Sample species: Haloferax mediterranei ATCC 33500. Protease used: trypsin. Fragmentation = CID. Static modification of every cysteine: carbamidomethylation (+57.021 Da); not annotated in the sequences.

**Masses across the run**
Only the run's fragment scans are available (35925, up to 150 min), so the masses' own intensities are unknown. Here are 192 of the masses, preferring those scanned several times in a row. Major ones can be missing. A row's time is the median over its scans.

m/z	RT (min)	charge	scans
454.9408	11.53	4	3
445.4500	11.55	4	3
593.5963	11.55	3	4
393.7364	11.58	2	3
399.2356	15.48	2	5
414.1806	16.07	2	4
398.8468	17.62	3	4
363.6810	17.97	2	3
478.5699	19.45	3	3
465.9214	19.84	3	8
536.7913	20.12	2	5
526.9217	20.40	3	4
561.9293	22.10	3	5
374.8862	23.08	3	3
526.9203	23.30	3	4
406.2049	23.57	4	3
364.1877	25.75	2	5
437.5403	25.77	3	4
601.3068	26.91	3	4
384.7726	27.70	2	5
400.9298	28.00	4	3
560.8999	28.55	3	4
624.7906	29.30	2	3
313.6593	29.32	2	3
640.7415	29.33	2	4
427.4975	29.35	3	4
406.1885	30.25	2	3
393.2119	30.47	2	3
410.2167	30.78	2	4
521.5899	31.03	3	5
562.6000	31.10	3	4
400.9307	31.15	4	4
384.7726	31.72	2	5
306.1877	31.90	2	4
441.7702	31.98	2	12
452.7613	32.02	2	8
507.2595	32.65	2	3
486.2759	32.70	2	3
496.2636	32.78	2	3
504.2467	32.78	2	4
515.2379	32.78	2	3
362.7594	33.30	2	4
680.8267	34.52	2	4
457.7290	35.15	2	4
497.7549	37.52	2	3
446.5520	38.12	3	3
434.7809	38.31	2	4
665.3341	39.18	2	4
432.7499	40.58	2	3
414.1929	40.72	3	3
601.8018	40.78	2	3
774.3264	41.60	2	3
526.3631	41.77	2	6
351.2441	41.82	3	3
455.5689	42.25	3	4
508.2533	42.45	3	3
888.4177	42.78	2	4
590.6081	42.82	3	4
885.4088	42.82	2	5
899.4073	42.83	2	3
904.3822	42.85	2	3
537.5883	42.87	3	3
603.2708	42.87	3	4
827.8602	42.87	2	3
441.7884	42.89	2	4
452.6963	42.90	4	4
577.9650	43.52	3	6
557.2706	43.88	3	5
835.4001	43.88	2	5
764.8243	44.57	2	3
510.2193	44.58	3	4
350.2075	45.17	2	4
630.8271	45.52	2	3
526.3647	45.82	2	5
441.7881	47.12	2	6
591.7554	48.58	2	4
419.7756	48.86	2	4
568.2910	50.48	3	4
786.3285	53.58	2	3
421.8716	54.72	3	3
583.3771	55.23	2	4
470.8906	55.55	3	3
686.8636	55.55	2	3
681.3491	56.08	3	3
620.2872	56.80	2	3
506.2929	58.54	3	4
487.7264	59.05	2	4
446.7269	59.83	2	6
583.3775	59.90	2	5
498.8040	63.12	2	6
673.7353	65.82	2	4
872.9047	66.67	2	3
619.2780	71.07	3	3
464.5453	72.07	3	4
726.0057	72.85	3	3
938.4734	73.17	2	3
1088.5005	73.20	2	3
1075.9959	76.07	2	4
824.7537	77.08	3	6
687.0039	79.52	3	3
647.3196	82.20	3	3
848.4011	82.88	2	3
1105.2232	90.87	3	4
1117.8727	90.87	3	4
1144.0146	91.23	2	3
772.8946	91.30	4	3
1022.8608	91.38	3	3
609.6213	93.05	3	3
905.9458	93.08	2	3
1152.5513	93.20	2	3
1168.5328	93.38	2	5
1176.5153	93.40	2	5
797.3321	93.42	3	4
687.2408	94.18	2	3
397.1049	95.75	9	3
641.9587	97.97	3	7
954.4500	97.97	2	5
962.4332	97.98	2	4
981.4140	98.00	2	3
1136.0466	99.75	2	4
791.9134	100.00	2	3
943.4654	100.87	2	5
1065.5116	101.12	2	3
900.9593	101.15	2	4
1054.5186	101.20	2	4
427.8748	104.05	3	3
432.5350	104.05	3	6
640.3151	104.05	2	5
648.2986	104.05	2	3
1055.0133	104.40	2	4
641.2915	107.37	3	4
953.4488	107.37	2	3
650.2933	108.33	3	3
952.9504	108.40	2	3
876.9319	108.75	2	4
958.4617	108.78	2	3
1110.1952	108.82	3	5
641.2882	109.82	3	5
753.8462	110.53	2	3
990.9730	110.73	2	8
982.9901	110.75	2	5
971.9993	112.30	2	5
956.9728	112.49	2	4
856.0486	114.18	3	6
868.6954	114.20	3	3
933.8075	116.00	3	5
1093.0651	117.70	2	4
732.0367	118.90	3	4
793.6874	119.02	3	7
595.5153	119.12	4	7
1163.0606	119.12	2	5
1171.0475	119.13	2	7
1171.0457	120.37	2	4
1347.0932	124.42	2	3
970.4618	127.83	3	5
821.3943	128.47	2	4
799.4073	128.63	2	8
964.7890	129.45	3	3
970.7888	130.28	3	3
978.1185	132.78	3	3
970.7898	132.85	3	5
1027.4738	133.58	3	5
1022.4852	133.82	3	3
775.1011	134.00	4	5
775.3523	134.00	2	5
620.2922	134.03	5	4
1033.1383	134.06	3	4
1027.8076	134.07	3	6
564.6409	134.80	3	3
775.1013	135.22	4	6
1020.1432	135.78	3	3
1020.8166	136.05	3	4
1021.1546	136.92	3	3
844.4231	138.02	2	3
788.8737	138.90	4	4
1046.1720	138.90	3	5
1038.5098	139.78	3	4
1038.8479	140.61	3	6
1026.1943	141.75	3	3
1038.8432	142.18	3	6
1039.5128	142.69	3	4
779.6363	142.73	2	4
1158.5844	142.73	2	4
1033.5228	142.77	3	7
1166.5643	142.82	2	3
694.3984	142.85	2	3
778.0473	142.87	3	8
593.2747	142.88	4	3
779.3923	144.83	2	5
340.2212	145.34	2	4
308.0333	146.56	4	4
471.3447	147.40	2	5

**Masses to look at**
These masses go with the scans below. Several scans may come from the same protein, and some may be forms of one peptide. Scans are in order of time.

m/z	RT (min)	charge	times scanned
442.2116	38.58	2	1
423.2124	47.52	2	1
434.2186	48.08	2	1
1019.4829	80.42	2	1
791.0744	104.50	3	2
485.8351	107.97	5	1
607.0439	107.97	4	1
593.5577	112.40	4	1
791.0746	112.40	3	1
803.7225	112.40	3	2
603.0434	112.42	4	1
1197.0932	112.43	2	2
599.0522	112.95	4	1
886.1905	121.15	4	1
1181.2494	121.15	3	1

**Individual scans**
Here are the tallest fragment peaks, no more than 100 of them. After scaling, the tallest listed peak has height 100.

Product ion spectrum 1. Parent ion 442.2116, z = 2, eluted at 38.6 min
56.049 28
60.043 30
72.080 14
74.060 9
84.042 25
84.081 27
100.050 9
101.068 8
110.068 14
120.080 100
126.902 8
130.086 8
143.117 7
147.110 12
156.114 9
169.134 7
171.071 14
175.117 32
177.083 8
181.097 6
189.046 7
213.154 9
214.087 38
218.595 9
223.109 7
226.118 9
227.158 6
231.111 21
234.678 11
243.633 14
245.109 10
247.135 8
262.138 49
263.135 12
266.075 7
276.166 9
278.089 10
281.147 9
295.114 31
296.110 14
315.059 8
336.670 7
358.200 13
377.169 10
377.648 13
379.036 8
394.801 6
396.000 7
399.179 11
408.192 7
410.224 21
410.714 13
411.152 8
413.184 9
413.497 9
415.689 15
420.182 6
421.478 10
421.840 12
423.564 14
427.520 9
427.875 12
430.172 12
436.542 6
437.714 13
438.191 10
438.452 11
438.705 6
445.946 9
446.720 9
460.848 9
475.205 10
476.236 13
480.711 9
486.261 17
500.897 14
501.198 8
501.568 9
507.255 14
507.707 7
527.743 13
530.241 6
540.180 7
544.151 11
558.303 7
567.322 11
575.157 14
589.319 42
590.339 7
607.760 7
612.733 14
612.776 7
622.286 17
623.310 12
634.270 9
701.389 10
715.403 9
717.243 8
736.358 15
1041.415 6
Proposed peptides:
1) FM[+15.9949]LVDDK 90%
Source protein: ABC transporter (HFX_1477, I3R4M5)
Interpreted peaks: F immonium = 120.080; y2 = 262.138; y5 = 589.319; b2 = 295.114; K-NH3 immonium = 84.081; b2-CH4SO = 231.111; b5 = 622.286; y6 = 736.358; V immonium = 72.080; b4 = 507.255; y4 = 476.236; y1 = 147.110; y3 = 377.169; y2-NH3 = 245.109; y1-NH3 = 130.086; b3 = 408.192

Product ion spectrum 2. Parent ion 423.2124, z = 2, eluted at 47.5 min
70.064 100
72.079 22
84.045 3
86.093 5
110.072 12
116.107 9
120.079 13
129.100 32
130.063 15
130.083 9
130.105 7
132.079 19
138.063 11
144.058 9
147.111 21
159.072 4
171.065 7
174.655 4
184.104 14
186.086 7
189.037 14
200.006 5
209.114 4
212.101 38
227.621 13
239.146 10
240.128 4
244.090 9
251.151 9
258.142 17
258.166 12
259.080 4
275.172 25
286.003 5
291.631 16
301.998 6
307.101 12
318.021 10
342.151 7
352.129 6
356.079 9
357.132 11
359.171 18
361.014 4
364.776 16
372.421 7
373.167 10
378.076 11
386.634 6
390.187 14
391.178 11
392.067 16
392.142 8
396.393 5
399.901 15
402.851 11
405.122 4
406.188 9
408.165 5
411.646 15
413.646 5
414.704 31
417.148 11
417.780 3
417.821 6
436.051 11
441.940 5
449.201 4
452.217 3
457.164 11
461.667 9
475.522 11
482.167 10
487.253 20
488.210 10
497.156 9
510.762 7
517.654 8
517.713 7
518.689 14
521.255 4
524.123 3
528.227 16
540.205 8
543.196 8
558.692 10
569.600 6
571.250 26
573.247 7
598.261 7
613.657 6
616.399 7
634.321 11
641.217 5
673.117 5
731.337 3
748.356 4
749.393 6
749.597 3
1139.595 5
Proposed peptides:
1) PNFPDQK 95%
Source protein: ABC transporter (HFX_1477, I3R4M5)
Interpreted peaks: P immonium = 70.064; b2 = 212.101; parent-NH3^2+ = 414.704; b5 = 571.250; y2 = 275.172; y1 = 147.111; y4 = 487.253; b3 = 359.171; y2-NH3 = 258.142; F immonium = 120.079; y5 = 634.321; y3-NH3 = 373.167; int(FPDQ) = 488.210; b3-NH3 = 342.151; y6 = 748.356; y6-NH3 = 731.337; Q-NH3 immonium = 84.045

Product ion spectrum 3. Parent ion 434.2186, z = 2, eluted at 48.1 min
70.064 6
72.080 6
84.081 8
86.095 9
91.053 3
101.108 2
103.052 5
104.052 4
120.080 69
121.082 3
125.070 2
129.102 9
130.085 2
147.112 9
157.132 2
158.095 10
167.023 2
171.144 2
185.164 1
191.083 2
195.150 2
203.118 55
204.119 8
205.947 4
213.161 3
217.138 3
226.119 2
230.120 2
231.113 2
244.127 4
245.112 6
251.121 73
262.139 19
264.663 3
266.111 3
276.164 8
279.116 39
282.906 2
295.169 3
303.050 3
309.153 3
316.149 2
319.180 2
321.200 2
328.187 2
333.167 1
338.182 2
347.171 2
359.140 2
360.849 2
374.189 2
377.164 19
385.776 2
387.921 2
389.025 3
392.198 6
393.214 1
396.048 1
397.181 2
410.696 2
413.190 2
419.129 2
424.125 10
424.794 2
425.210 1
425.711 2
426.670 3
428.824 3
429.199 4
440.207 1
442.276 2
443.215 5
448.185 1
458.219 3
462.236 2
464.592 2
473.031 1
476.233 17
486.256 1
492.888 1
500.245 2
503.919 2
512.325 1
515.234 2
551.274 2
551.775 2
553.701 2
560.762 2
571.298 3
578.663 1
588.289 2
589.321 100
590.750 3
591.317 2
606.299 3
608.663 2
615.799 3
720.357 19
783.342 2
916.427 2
Relative to scan 1, the neutral mass is about 15.99 Da lighter. Recurring here: that scan's y1, y2, y3, y4 and y5. Moved by the same mass: that scan's b3 to 392.198, b5 to 606.299, y6 to 720.357.
Proposed peptides:
1) FMLVDDK 99%
Source protein: ABC transporter (HFX_1477, I3R4M5)
Interpreted peaks: y5 = 589.321; a2 = 251.121; F immonium = 120.080; b2 = 279.116; y6 = 720.357; y2 = 262.139; y3 = 377.164; y4 = 476.233; y1-H2O = 129.102; L/I immonium = 86.095; y1 = 147.112; K-NH3 immonium = 84.081; y2-NH3 = 245.112; V immonium = 72.080; b3 = 392.198; int(LVDD) = 443.215; M immonium = 104.052; y2-H2O = 244.127; b5 = 606.299; y5-H2O = 571.298; F immonium 13C = 121.082; int(LV) = 213.161; y5^2+ = 295.169; y4-H2O = 458.219; b5-H2O = 588.289; K immonium = 101.108; int(LVD) = 328.187; b3-H2O = 374.189; y1-NH3 = 130.085; parent-NH3^2+ = 425.711; int(LV-CO) = 185.164; parent-H2O^2+ = 425.210

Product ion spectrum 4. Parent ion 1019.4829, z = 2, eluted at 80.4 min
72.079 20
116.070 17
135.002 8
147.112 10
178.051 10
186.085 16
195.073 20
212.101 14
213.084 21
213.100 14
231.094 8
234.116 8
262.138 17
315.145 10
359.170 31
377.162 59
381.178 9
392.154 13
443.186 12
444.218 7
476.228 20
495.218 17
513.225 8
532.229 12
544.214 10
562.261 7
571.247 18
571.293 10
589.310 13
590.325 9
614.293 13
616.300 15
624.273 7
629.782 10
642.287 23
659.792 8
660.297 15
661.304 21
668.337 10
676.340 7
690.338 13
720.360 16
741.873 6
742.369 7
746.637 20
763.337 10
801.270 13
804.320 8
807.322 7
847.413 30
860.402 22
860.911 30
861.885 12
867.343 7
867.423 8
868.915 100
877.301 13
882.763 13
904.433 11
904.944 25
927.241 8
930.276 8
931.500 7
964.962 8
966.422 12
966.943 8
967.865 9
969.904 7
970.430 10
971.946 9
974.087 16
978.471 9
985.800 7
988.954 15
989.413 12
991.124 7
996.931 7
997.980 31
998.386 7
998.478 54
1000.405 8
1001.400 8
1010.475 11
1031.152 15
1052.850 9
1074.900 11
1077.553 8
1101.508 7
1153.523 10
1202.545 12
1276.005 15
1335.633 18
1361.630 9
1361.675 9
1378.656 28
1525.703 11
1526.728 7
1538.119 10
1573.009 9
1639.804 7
Against scan 3, the neutral mass is about 1170.53 Da heavier. The peaks in common include that scan's y1, y2, y3, y4, y5 and y6.
Proposed peptides:
1) ETAPNFPDQK[+43.0058]FMLVDDK 90%
Source protein: ABC transporter (HFX_1477, I3R4M5)
Interpreted peaks: y14^2+ = 868.915; y3 = 377.162; int(PNF) = 359.170; y14-NH3^2+ 13C = 860.911; y11 = 1378.656; b6-H2O = 642.287; y14-NH3^2+ = 860.402; b2-H2O = 213.084; V immonium = 72.079; y4 = 476.228; int(PNFPD) = 571.247; y2 = 262.138; b5-H2O = 495.218; y6 = 720.360; b6 = 660.297; y5 = 589.310; y12 = 1525.703; parent-H2O^2+ = 1010.475; y15^2+ = 904.433; y1 = 147.112; b10-H2O = 1153.523; y11-NH3 = 1361.630; b4-H2O = 381.178; y7 = 867.423; b5 = 513.225; b11^2+ = 659.792; b2 = 231.094; y13 = 1639.804; int(DQK[+43.0058]F) = 562.261

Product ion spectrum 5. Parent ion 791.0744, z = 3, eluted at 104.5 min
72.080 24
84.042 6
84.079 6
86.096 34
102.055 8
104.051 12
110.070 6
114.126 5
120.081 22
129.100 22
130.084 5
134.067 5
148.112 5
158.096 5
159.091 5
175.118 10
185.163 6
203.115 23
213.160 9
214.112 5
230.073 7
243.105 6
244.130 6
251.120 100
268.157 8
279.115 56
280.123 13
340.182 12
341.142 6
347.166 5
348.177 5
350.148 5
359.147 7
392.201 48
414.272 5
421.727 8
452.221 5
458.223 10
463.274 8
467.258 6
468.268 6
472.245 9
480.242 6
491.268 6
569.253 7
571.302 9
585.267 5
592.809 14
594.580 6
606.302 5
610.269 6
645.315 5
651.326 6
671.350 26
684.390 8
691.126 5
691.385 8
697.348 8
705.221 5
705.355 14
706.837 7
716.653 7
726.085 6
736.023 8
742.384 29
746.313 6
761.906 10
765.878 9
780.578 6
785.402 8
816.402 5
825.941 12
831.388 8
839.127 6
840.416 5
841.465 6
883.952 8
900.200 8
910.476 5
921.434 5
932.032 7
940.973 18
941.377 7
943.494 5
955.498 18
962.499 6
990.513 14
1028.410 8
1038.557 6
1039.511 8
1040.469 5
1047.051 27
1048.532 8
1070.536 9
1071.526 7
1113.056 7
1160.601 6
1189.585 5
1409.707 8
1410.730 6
Against scan 3, this peptide measures about 1503.78 Da heavier. Shared peaks include scan 3's b2, b3 and b5. Moved by the same mass, divided by the ion's charge: scan 3's y5^2+ to 1047.051 (y18^2+ here).
Proposed peptides:
1) FMLVDDKLPELDNVASYVFR 99%
Source protein: ABC transporter (HFX_1477, I3R4M5)
Interpreted peaks: a2 = 251.120; b2 = 279.115; b3 = 392.201; L/I immonium = 86.096; y6 = 742.384; y18^2+ = 1047.051; y5 = 671.350; V immonium = 72.080; F immonium = 120.081; y8 = 955.498; y16^2+ = 940.973; y17^2+ = 990.513; y12^2+ = 705.355; y14^2+ = 825.941; M immonium = 104.051; y1 = 175.118; int(VDDK) = 458.223; y13^2+ = 761.906; int(LV) = 213.160; b13^2+ = 765.878; y9 = 1070.536; parent-NH3^3+ = 785.402; y12 = 1409.707; a4 = 463.274; E immonium = 102.055; int(PELDN) = 569.253; int(DK) = 244.130; b8 = 962.499; y7 = 841.465; int(LV-CO) = 185.163; b4 = 491.268; b5 = 606.302

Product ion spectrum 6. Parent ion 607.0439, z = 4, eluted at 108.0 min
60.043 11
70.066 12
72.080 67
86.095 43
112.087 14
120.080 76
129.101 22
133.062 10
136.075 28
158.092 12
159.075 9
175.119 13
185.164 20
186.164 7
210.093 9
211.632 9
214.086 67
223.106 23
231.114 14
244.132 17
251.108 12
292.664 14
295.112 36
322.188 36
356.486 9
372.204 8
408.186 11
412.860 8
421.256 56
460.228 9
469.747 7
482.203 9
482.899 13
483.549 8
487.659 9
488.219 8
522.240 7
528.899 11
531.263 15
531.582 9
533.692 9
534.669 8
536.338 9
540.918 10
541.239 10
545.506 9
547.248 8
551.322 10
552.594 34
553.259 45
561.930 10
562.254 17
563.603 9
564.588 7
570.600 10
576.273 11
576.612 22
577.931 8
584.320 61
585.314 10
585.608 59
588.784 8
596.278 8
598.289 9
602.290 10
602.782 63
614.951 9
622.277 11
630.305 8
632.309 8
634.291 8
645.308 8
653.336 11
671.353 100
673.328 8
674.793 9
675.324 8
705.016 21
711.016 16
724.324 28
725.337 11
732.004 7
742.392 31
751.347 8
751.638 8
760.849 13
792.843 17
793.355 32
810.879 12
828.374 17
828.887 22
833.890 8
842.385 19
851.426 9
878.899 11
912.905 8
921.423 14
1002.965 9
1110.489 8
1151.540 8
Against scan 5, the neutral mass is about 53.95 Da heavier. Shared peaks include scan 5's y1, y5 and y6. Shifted by that mass, divided by the ion's charge: scan 5's b13^2+ to 792.843.
Proposed peptides:
1) FM[+15.9949]LVDDKLPELDNVASYVFR with a potassium ion in place of a proton (+37.956 Da); the site is not settled 90%
Source protein: ABC transporter (HFX_1477, I3R4M5)
Interpreted peaks: y5 = 671.353; F immonium = 120.080; V immonium = 72.080; parent-NH3^4+ = 602.782; y4 = 584.320; y3 = 421.256; L/I immonium = 86.095; y2 = 322.188; b2 = 295.112; y6 = 742.392; y12^2+ = 724.324; Y immonium = 136.075; b14^2+ = 842.385; b13^2+ = 792.843; y18^3+ = 711.016; b2-CH4SO = 231.114; R-NH3 immonium = 112.087; b16^2+ = 921.423; y4^2+ = 292.664; y1 = 175.119; y1-NH3 = 158.092; P immonium = 70.066; y5-H2O = 653.336; b17^2+ = 1002.965; int(AS) = 159.075; y17^3+ = 673.328; b14-NH3^2+ = 833.890; b16-NH3^2+ = 912.905; y8-NH3^2+ = 469.747

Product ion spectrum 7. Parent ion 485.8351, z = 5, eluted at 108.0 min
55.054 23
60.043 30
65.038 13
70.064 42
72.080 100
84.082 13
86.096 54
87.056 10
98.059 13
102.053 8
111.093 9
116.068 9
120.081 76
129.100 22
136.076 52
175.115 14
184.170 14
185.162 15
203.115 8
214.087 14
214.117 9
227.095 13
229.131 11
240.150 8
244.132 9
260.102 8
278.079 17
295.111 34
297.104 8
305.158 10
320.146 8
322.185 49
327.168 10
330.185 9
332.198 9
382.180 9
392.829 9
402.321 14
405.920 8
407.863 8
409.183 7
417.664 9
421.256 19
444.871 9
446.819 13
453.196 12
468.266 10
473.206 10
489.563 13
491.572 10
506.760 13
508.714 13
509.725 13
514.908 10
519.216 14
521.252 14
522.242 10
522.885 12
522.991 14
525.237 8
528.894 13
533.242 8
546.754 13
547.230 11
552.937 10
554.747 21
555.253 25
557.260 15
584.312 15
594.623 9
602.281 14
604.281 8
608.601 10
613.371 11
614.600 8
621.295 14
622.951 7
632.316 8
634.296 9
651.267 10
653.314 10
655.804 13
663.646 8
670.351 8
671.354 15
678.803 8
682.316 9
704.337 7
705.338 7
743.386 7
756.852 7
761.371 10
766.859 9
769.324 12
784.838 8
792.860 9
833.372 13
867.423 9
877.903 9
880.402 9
Proposed peptides:
1) FM[+15.9949]LVDDKLPELDNVASYVFR + a calcium ion in place of two protons (+37.947 Da) (site open) 40%
Source protein: ABC transporter (HFX_1477, I3R4M5), if the peptide is right
Interpreted peaks: V immonium = 72.080; F immonium = 120.081; L/I immonium = 86.096; Y immonium = 136.076; y2 = 322.185; P immonium = 70.064; b2 = 295.111; S immonium = 60.043; y9^2+ 13C = 555.253; y9^2+ = 554.747; y3 = 421.256; y4 = 584.312; y5 = 671.354; y10-H2O^2+ = 602.281; K-NH3 immonium = 84.082; b14-H2O^2+ = 833.372; N immonium = 87.056; y2-NH3 = 305.158; y5-H2O^2+ = 327.168; b15^2+ = 877.903; b13^2+ = 792.860; b5-H2O = 604.281

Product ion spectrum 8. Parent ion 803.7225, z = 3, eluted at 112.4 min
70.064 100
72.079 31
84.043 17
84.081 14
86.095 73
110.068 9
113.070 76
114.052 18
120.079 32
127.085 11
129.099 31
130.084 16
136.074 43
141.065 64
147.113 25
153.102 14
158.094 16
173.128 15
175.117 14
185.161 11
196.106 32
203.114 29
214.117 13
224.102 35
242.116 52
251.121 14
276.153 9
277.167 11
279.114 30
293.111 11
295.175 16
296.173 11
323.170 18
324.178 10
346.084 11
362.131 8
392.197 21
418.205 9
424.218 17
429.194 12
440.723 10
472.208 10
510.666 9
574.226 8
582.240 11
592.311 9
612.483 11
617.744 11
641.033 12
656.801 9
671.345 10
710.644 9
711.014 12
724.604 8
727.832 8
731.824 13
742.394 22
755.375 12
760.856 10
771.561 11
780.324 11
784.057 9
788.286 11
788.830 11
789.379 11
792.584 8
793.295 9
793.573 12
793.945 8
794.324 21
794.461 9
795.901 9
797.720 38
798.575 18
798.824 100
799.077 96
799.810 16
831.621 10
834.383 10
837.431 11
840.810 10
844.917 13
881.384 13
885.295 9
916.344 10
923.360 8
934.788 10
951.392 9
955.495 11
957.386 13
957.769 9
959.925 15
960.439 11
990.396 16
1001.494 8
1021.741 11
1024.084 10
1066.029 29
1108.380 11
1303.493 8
Proposed peptides:
1) FMLVDDKLPELDNVASYVFR, carrying a calcium ion in place of two protons (+37.947 Da) at an undetermined site 40%
Source protein: ABC transporter (HFX_1477, I3R4M5), if the peptide is right
Interpreted peaks: P immonium = 70.064; L/I immonium = 86.095; Y immonium = 136.074; parent-H2O^3+ = 797.720; F immonium = 120.079; V immonium = 72.079; b2 = 279.114; y18^2+ = 1066.029; y6 = 742.394; b3 = 392.197; y1-NH3 = 158.094; K-NH3 immonium = 84.081; a2 = 251.121; y1 = 175.117; y14^2+ = 844.917; y18^3+ = 711.014; y8 = 955.495; y5 = 671.345; b14^2+ = 834.383; y10^2+ = 592.311; b12^2+ = 727.832

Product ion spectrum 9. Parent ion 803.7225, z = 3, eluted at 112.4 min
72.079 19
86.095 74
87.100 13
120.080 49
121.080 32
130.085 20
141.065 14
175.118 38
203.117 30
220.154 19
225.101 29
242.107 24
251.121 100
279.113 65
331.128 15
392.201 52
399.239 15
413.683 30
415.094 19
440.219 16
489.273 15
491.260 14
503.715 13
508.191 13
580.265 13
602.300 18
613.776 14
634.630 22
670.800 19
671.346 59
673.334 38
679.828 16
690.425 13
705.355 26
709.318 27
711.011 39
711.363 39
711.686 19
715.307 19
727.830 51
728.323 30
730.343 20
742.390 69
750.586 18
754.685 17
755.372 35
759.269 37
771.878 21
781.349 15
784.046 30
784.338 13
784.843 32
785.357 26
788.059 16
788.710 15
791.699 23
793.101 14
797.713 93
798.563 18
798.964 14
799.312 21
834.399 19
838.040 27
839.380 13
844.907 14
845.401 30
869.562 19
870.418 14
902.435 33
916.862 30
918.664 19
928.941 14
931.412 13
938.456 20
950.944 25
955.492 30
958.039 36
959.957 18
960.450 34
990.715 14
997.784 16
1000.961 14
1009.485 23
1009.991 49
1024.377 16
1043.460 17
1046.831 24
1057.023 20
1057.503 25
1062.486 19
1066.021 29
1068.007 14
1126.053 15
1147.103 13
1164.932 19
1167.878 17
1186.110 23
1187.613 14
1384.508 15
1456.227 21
Relative to scan 5, the neutral mass is about 37.94 Da heavier. The peaks in common include scan 5's b2, b3, b4, y1, y5, y6, y8 and y12^2+. Shifted by that mass, divided by the ion's charge: that scan's b13^2+ to 784.843, y16^2+ to 959.957, y17^2+ to 1009.485, y18^2+ to 1066.021.
Proposed peptides:
1) FMLVDDKLPELDNVASYVFR plus a calcium ion in place of two protons (+37.947 Da), site not determined 90%
Source protein: ABC transporter (HFX_1477, I3R4M5)
Interpreted peaks: a2 = 251.121; parent-H2O^3+ = 797.713; L/I immonium = 86.095; y6 = 742.390; b2 = 279.113; y5 = 671.346; b3 = 392.201; b12^2+ = 727.830; y17^2+ 13C = 1009.991; F immonium = 120.080; y1 = 175.118; b6 = 759.269; y16^2+ 13C = 960.450; y15^2+ = 902.435; b13^2+ = 784.843; y8 = 955.492; y18^2+ = 1066.021; y12^2+ = 705.355; y18-NH3^2+ = 1057.503; y16-H2O^2+ = 950.944; y17^2+ = 1009.485; y8-NH3 = 938.456; y18-H2O^2+ = 1057.023; V immonium = 72.079; b14^2+ = 834.399; y16^2+ = 959.957; b4 = 491.260; y17-NH3^2+ = 1000.961; b10^2+ = 613.776

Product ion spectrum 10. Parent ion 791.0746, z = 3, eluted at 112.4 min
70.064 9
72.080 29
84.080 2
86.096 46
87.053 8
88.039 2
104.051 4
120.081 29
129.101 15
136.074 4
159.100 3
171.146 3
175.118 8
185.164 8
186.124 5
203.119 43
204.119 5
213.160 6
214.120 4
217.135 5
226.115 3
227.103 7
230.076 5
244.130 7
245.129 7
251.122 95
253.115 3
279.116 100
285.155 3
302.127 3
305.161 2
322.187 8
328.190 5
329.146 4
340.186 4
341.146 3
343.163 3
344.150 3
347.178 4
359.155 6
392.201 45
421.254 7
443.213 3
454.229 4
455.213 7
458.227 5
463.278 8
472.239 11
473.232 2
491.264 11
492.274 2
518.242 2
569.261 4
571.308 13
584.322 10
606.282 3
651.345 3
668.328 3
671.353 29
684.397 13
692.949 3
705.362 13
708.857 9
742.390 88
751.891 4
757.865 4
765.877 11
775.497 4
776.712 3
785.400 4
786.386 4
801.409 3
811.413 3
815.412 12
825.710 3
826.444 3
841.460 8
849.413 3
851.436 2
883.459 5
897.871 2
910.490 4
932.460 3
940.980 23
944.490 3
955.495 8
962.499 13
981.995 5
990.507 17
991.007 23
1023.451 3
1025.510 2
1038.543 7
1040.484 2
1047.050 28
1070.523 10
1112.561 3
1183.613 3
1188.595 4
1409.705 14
The same precursor as scan 5, but 8 min later. Recurring here: scan 5's y7, y8, y9, y12, y12^2+, y16^2+, y17^2+ and y18^2+.
Proposed peptides:
1) FMLVDDKLPELDNVASYVFR 99%
Source protein: ABC transporter (HFX_1477, I3R4M5)
Interpreted peaks: b2 = 279.116; a2 = 251.122; y6 = 742.390; L/I immonium = 86.096; b3 = 392.201; y5 = 671.353; F immonium = 120.081; V immonium = 72.080; y18^2+ = 1047.050; y17^2+ 13C = 991.007; y16^2+ = 940.980; y17^2+ = 990.507; y12 = 1409.705; b8 = 962.499; y12^2+ = 705.362; b14^2+ = 815.412; int(DDKL) = 472.239; b13^2+ = 765.877; b4 = 491.264; y4 = 584.322; y9 = 1070.523; b12^2+ = 708.857; P immonium = 70.064; y2 = 322.187; y8 = 955.495; y7 = 841.460; int(LV-CO) = 185.164; y1 = 175.118; int(DK) = 244.130; y18-NH3^2+ = 1038.543; y3 = 421.254; int(PELD) = 455.213; int(PE) = 227.103; int(DDK) = 359.155; int(LV) = 213.160; y15^2+ = 883.459; int(NV-CO) = 186.124; y17-NH3^2+ = 981.995; int(VDDK) = 458.227; int(DN) = 230.076; parent-NH3^3+ = 785.400; Y immonium = 136.074; M immonium = 104.051; int(PELDN) = 569.261; int(NV) = 214.120; b10 = 1188.595; int(LPE) = 340.186; int(DNV) = 329.146; b8-H2O = 944.490; b11^2+ = 651.345; y19^2+ = 1112.561; int(LDN) = 343.163; int(LVDD) = 443.213; b7 = 849.413; y10 = 1183.613; y16-NH3^2+ = 932.460; int(PELDNV) = 668.328; int(NVA) = 285.155; K-NH3 immonium = 84.080; b18^2+ = 1025.510; D immonium = 88.039; y2-NH3 = 305.161

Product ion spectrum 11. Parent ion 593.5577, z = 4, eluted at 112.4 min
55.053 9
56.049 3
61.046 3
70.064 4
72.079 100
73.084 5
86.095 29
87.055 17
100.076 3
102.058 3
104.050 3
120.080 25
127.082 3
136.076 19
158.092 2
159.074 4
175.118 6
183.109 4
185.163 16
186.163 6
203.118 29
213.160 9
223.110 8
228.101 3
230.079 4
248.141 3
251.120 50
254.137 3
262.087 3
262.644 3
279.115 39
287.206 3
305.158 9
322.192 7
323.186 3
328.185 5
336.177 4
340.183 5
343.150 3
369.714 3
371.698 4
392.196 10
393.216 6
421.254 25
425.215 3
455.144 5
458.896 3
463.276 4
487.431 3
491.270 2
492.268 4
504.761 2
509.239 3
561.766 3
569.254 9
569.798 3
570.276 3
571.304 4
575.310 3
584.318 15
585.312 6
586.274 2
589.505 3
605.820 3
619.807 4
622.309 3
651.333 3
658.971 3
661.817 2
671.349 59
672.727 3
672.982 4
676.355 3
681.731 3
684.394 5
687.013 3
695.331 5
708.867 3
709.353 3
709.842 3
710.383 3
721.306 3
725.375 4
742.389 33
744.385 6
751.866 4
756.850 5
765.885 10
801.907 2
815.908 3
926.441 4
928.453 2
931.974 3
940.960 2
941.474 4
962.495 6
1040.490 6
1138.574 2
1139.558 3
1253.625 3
Same neutral mass as scan 10, in a different charge state and at about the same time. Shared peaks include scan 10's b13^2+, y1, y2, y3, y4, y5, y6 and y16^2+.
Proposed peptides:
1) FMLVDDKLPELDNVASYVFR 99%
Source protein: ABC transporter (HFX_1477, I3R4M5)
Interpreted peaks: V immonium = 72.079; y5 = 671.349; a2 = 251.120; b2 = 279.115; y6 = 742.389; L/I immonium = 86.095; y3 = 421.254; F immonium = 120.080; Y immonium = 136.076; N immonium = 87.055; int(LV-CO) = 185.163; y4 = 584.318; b13^2+ = 765.885; b3 = 392.196; int(PELDN) = 569.254; int(LV) = 213.160; y2-NH3 = 305.158; y2 = 322.192; y1 = 175.118; b8 = 962.495; int(LVD) = 328.185; V immonium 13C = 73.084; y6^2+ = 371.698; y5^2+ = 336.177; P immonium = 70.064; a4 = 463.276; y6-NH3 = 725.375; b11^2+ = 651.333; M immonium = 104.050; b12^2+ = 708.867; y16-H2O^2+ = 931.974; b7^2+ = 425.215; b4 = 491.270; y1-NH3 = 158.092; y16^2+ = 940.960

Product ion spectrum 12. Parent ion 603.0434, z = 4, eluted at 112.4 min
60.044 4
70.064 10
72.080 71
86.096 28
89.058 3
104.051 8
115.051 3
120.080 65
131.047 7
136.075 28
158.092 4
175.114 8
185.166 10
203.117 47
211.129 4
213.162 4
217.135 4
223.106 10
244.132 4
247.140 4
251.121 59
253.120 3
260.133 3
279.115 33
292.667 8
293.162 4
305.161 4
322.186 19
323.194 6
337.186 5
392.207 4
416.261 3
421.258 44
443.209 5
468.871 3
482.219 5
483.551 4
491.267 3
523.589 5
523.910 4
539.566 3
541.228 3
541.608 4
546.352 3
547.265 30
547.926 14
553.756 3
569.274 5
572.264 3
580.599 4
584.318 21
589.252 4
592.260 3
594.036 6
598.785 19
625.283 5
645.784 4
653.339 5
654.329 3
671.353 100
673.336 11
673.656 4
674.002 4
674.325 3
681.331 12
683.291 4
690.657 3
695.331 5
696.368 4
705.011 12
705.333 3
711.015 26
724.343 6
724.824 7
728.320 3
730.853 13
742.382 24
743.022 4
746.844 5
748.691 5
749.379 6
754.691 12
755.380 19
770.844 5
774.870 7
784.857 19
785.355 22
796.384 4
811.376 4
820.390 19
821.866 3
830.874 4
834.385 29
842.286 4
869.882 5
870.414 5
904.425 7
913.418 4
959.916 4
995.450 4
The same neutral mass as scan 9, in a different charge state and at about the same time. A modification may sit on another residue here, which would move the fragments between the two sites. Shared peaks include scan 9's b2, b3, b4, b13^2+, b14^2+, y5 and y6.
Proposed peptides:
1) FMLVDDKLPELDNVASYVFR and a calcium ion in place of two protons (+37.947 Da), position not fixed by the fragments 90%
Source protein: ABC transporter (HFX_1477, I3R4M5)
Interpreted peaks: y5 = 671.353; V immonium = 72.080; F immonium = 120.080; a2 = 251.121; y3 = 421.258; b2 = 279.115; b14^2+ = 834.385; Y immonium = 136.075; L/I immonium = 86.096; y18^3+ = 711.015; y6 = 742.382; b13^2+ 13C = 785.355; y4 = 584.318; b13^2+ = 784.857; parent-NH3^4+ = 598.785; y2 = 322.186; y19^3+ = 754.691; y17^3+ = 673.336; P immonium = 70.064; M immonium = 104.051; y4^2+ = 292.667; b16-H2O^2+ = 904.425; y12^2+ = 724.343; y5-H2O = 653.339; int(LVDD) = 443.209; b16^2+ = 913.418; y2-NH3 = 305.161; S immonium = 60.044; y1-NH3 = 158.092; b3 = 392.207; y3^2+ = 211.129; b4 = 491.267; y5-NH3 = 654.329

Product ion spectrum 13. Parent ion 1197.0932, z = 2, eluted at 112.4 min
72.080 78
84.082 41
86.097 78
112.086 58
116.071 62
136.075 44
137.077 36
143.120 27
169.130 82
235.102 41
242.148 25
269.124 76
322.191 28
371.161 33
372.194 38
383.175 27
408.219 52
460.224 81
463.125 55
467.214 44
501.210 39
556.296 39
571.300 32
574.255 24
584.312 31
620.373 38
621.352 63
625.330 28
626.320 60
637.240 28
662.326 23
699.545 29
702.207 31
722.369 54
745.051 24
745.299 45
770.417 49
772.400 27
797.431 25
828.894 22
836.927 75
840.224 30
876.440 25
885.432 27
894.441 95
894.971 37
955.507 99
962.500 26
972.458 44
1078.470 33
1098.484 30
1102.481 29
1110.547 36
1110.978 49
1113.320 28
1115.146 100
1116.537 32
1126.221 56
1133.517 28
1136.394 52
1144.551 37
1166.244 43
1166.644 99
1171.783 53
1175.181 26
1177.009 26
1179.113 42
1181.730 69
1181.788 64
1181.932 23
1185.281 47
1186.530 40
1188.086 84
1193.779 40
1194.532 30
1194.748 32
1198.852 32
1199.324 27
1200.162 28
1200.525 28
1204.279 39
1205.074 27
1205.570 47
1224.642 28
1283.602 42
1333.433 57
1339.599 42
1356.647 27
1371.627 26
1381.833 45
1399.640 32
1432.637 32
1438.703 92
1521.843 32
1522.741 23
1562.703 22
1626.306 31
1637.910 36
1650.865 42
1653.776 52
Proposed peptides: no confident match

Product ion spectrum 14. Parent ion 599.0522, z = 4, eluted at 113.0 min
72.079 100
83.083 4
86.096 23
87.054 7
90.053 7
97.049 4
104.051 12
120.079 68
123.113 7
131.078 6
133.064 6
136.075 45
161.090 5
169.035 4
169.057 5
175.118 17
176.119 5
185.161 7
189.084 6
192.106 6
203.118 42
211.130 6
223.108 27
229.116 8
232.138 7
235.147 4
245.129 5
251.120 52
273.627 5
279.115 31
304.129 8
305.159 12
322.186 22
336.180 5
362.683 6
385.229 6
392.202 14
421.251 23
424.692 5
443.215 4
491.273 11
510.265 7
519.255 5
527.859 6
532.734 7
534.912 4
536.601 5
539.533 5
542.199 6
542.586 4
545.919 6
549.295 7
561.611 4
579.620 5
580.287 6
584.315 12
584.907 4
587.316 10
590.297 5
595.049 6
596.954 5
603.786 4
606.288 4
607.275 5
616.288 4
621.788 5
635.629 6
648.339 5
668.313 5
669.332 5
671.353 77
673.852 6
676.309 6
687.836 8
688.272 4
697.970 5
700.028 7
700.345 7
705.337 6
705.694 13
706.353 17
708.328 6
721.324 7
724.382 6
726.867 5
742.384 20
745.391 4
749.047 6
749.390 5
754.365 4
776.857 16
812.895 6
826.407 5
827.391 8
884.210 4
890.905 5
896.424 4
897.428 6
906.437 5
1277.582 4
Compared with scan 10, this peptide measures about 21.98 Da heavier. The peaks in common include that scan's b3, b4, y1, y2, y3, y4, y5 and y6. Shifted by that mass, divided by the ion's charge: that scan's b13^2+ to 776.857, b14^2+ to 826.407.
Proposed peptides:
1) FMLVDDKLPELDNVASYVFR with a sodium ion in place of a proton (+21.982 Da); the site is not settled 90%
Source protein: ABC transporter (HFX_1477, I3R4M5)
Interpreted peaks: V immonium = 72.079; y5 = 671.353; F immonium = 120.079; a2 = 251.120; Y immonium = 136.075; b2 = 279.115; L/I immonium = 86.096; y3 = 421.251; y2 = 322.186; y6 = 742.384; y1 = 175.118; b13^2+ = 776.857; b3 = 392.202; y18^3+ = 705.694; y4 = 584.315; y2-NH3 = 305.159; M immonium = 104.051; b4 = 491.273; int(LD) = 229.116; N immonium = 87.054; b6 = 721.324; y3^2+ = 211.130; y6-H2O = 724.382; y5^2+ = 336.180; y19^3+ = 749.390; int(ML) = 245.129; b14^2+ = 826.407; int(LVDD) = 443.215; b16-H2O^2+ = 896.424; b5 = 606.288

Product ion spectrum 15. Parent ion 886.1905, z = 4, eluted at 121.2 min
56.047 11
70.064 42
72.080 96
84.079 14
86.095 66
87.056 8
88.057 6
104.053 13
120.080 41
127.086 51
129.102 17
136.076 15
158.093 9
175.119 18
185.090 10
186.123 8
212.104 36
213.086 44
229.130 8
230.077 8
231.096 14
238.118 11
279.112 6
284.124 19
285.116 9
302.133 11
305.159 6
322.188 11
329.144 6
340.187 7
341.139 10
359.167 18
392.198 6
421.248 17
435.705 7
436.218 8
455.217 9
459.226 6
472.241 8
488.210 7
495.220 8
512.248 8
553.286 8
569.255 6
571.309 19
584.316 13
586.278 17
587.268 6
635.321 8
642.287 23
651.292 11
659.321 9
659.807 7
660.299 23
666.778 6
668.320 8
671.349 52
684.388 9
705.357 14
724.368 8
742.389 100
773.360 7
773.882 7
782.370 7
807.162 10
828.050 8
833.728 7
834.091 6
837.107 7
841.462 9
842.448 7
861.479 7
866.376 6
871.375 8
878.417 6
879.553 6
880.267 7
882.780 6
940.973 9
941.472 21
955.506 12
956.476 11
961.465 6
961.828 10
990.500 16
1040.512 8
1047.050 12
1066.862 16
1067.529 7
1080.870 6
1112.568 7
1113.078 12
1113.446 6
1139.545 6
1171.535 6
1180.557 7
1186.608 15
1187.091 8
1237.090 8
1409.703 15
Against scan 4, the neutral mass is about 1503.78 Da heavier. Shared peaks include that scan's b2, b6 and b11^2+.
Proposed peptides:
1) ETAPNFPDQK[+43.0058]FMLVDDKLPELDNVASYVFR 90%
Source protein: ABC transporter (HFX_1477, I3R4M5)
Interpreted peaks: y6 = 742.389; V immonium = 72.080; L/I immonium = 86.095; y5 = 671.349; b2-H2O = 213.086; P immonium = 70.064; F immonium = 120.080; int(PN) = 212.104; b6 = 660.299; b6-H2O = 642.287; y16^2+ 13C = 941.472; b3-H2O = 284.124; y1 = 175.119; b10^2+ = 586.278; y17^2+ = 990.500; y12 = 1409.703; Y immonium = 136.076; K-NH3 immonium = 84.079; y12^2+ = 705.357; b2 = 231.096; y4 = 584.316; M immonium = 104.053; y19^2+ 13C = 1113.078; y8 = 955.506; y18^2+ = 1047.050; b11-NH3^2+ = 651.292; b3 = 302.133; y2 = 322.188; y16^2+ = 940.973; y7 = 841.462; int(PELD) = 455.217; y1-NH3 = 158.093; int(DN) = 230.077; y6-H2O = 724.368; b5-H2O = 495.220; int(PELDNV) = 668.320; int(PDQK[+43.0058]) = 512.248; int(DDKL) = 472.241; N immonium = 87.056; b11^2+ = 659.807; int(LPE) = 340.187; int(FPDQ) = 488.210; y19^2+ = 1112.568; b13-NH3^2+ = 773.360; int(FML) = 392.198; int(DNV) = 329.144; y2-NH3 = 305.159; y27^3+ = 1080.870; int(MLVD) = 459.226; b10 = 1171.535; int(PELDN) = 569.255

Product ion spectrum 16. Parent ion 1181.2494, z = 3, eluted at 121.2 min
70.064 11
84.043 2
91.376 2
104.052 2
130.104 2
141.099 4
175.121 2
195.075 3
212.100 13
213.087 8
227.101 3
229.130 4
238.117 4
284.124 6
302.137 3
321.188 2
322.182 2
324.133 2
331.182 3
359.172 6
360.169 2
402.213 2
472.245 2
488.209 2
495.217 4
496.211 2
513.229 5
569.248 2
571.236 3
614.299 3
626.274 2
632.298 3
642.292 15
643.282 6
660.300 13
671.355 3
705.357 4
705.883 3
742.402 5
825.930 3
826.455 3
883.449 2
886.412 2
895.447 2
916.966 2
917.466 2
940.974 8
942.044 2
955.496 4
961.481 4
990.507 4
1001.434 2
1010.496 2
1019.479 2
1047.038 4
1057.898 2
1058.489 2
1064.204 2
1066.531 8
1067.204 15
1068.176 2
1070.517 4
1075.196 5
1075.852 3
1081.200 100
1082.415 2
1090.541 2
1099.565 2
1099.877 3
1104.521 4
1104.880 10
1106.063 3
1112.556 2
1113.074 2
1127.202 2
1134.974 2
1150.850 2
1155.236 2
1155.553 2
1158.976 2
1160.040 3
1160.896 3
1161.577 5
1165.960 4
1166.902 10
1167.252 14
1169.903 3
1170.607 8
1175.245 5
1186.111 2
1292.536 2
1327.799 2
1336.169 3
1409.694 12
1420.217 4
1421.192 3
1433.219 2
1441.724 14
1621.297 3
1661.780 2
Same neutral mass as scan 15, in a different charge state and at about the same time. The peaks in common include scan 15's y6, y8, y12, y12^2+, y16^2+, y17^2+, y18^2+ and y19^2+.
Proposed peptides:
1) ETAPNFPDQK[+43.0058]FMLVDDKLPELDNVASYVFR 85%
Source protein: ABC transporter (HFX_1477, I3R4M5)
Interpreted peaks: b6-H2O = 642.292; y24^2+ = 1441.724; b6 = 660.300; y12 = 1409.694; P immonium = 70.064; y16^2+ = 940.974; b2-H2O = 213.087; b3-H2O = 284.124; b6-NH3 = 643.282; int(PNF) = 359.172; y6 = 742.402; b5 = 513.229; parent-H2O^3+ = 1175.245; y17^2+ = 990.507; b5-H2O = 495.217; y18^2+ = 1047.038; y9 = 1070.517; y8 = 955.496; y12^2+ = 705.357; y5 = 671.355; b3 = 302.137; y14^2+ = 825.930; b14 = 1661.780; y1 = 175.121; y19^2+ = 1112.556; y15^2+ = 883.449; y20^2+ = 1186.111; b18-NH3^2+ = 1058.489; y24-NH3^2+ = 1433.219; y2 = 322.182; b17^2+ = 1010.496; E-H2O immonium = 84.043; b5-NH3 = 496.211; M immonium = 104.052

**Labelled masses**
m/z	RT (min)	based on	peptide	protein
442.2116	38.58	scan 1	FM[+15.9949]LVDDK	ABC transporter (I3R4M5)
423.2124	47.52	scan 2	PNFPDQK	ABC transporter (I3R4M5)
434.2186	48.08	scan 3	FMLVDDK	ABC transporter (I3R4M5)
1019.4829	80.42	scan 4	ETAPNFPDQK[+43.0058]FMLVDDK	ABC transporter (I3R4M5)
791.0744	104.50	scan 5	FMLVDDKLPELDNVASYVFR	ABC transporter (I3R4M5)
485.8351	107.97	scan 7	FM[+15.9949]LVDDKLPELDNVASYVFR + a calcium ion in place of two protons (+37.947 Da) (site open) (only a guess)	ABC transporter (I3R4M5), if the peptide is right
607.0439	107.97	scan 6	FM[+15.9949]LVDDKLPELDNVASYVFR plus a potassium ion in place of a proton (+37.956 Da), site not determined	ABC transporter (I3R4M5)
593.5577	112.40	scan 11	FMLVDDKLPELDNVASYVFR	ABC transporter (I3R4M5)
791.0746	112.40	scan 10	FMLVDDKLPELDNVASYVFR	ABC transporter (I3R4M5)
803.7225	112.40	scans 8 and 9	FMLVDDKLPELDNVASYVFR, carrying a calcium ion in place of two protons (+37.947 Da) at an undetermined site	ABC transporter (I3R4M5)
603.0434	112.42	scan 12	FMLVDDKLPELDNVASYVFR with a calcium ion in place of two protons (+37.947 Da) (unlocalised)	ABC transporter (I3R4M5)
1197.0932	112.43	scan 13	no label	-
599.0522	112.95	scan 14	FMLVDDKLPELDNVASYVFR, carrying a sodium ion in place of a proton (+21.982 Da) at an undetermined site	ABC transporter (I3R4M5)
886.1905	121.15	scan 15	ETAPNFPDQK[+43.0058]FMLVDDKLPELDNVASYVFR	ABC transporter (I3R4M5)
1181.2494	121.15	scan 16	ETAPNFPDQK[+43.0058]FMLVDDKLPELDNVASYVFR	ABC transporter (I3R4M5)

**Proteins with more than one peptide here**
- Scans 1, 2, 3, 4, 5, 6, 9, 10, 11, 12, 14, 15 and 16: 5 peptides of ABC transporter (HFX_1477, I3R4M5). These scans cover residues 133-162 of its 374 residues. Scans 7 and 8 may belong here too.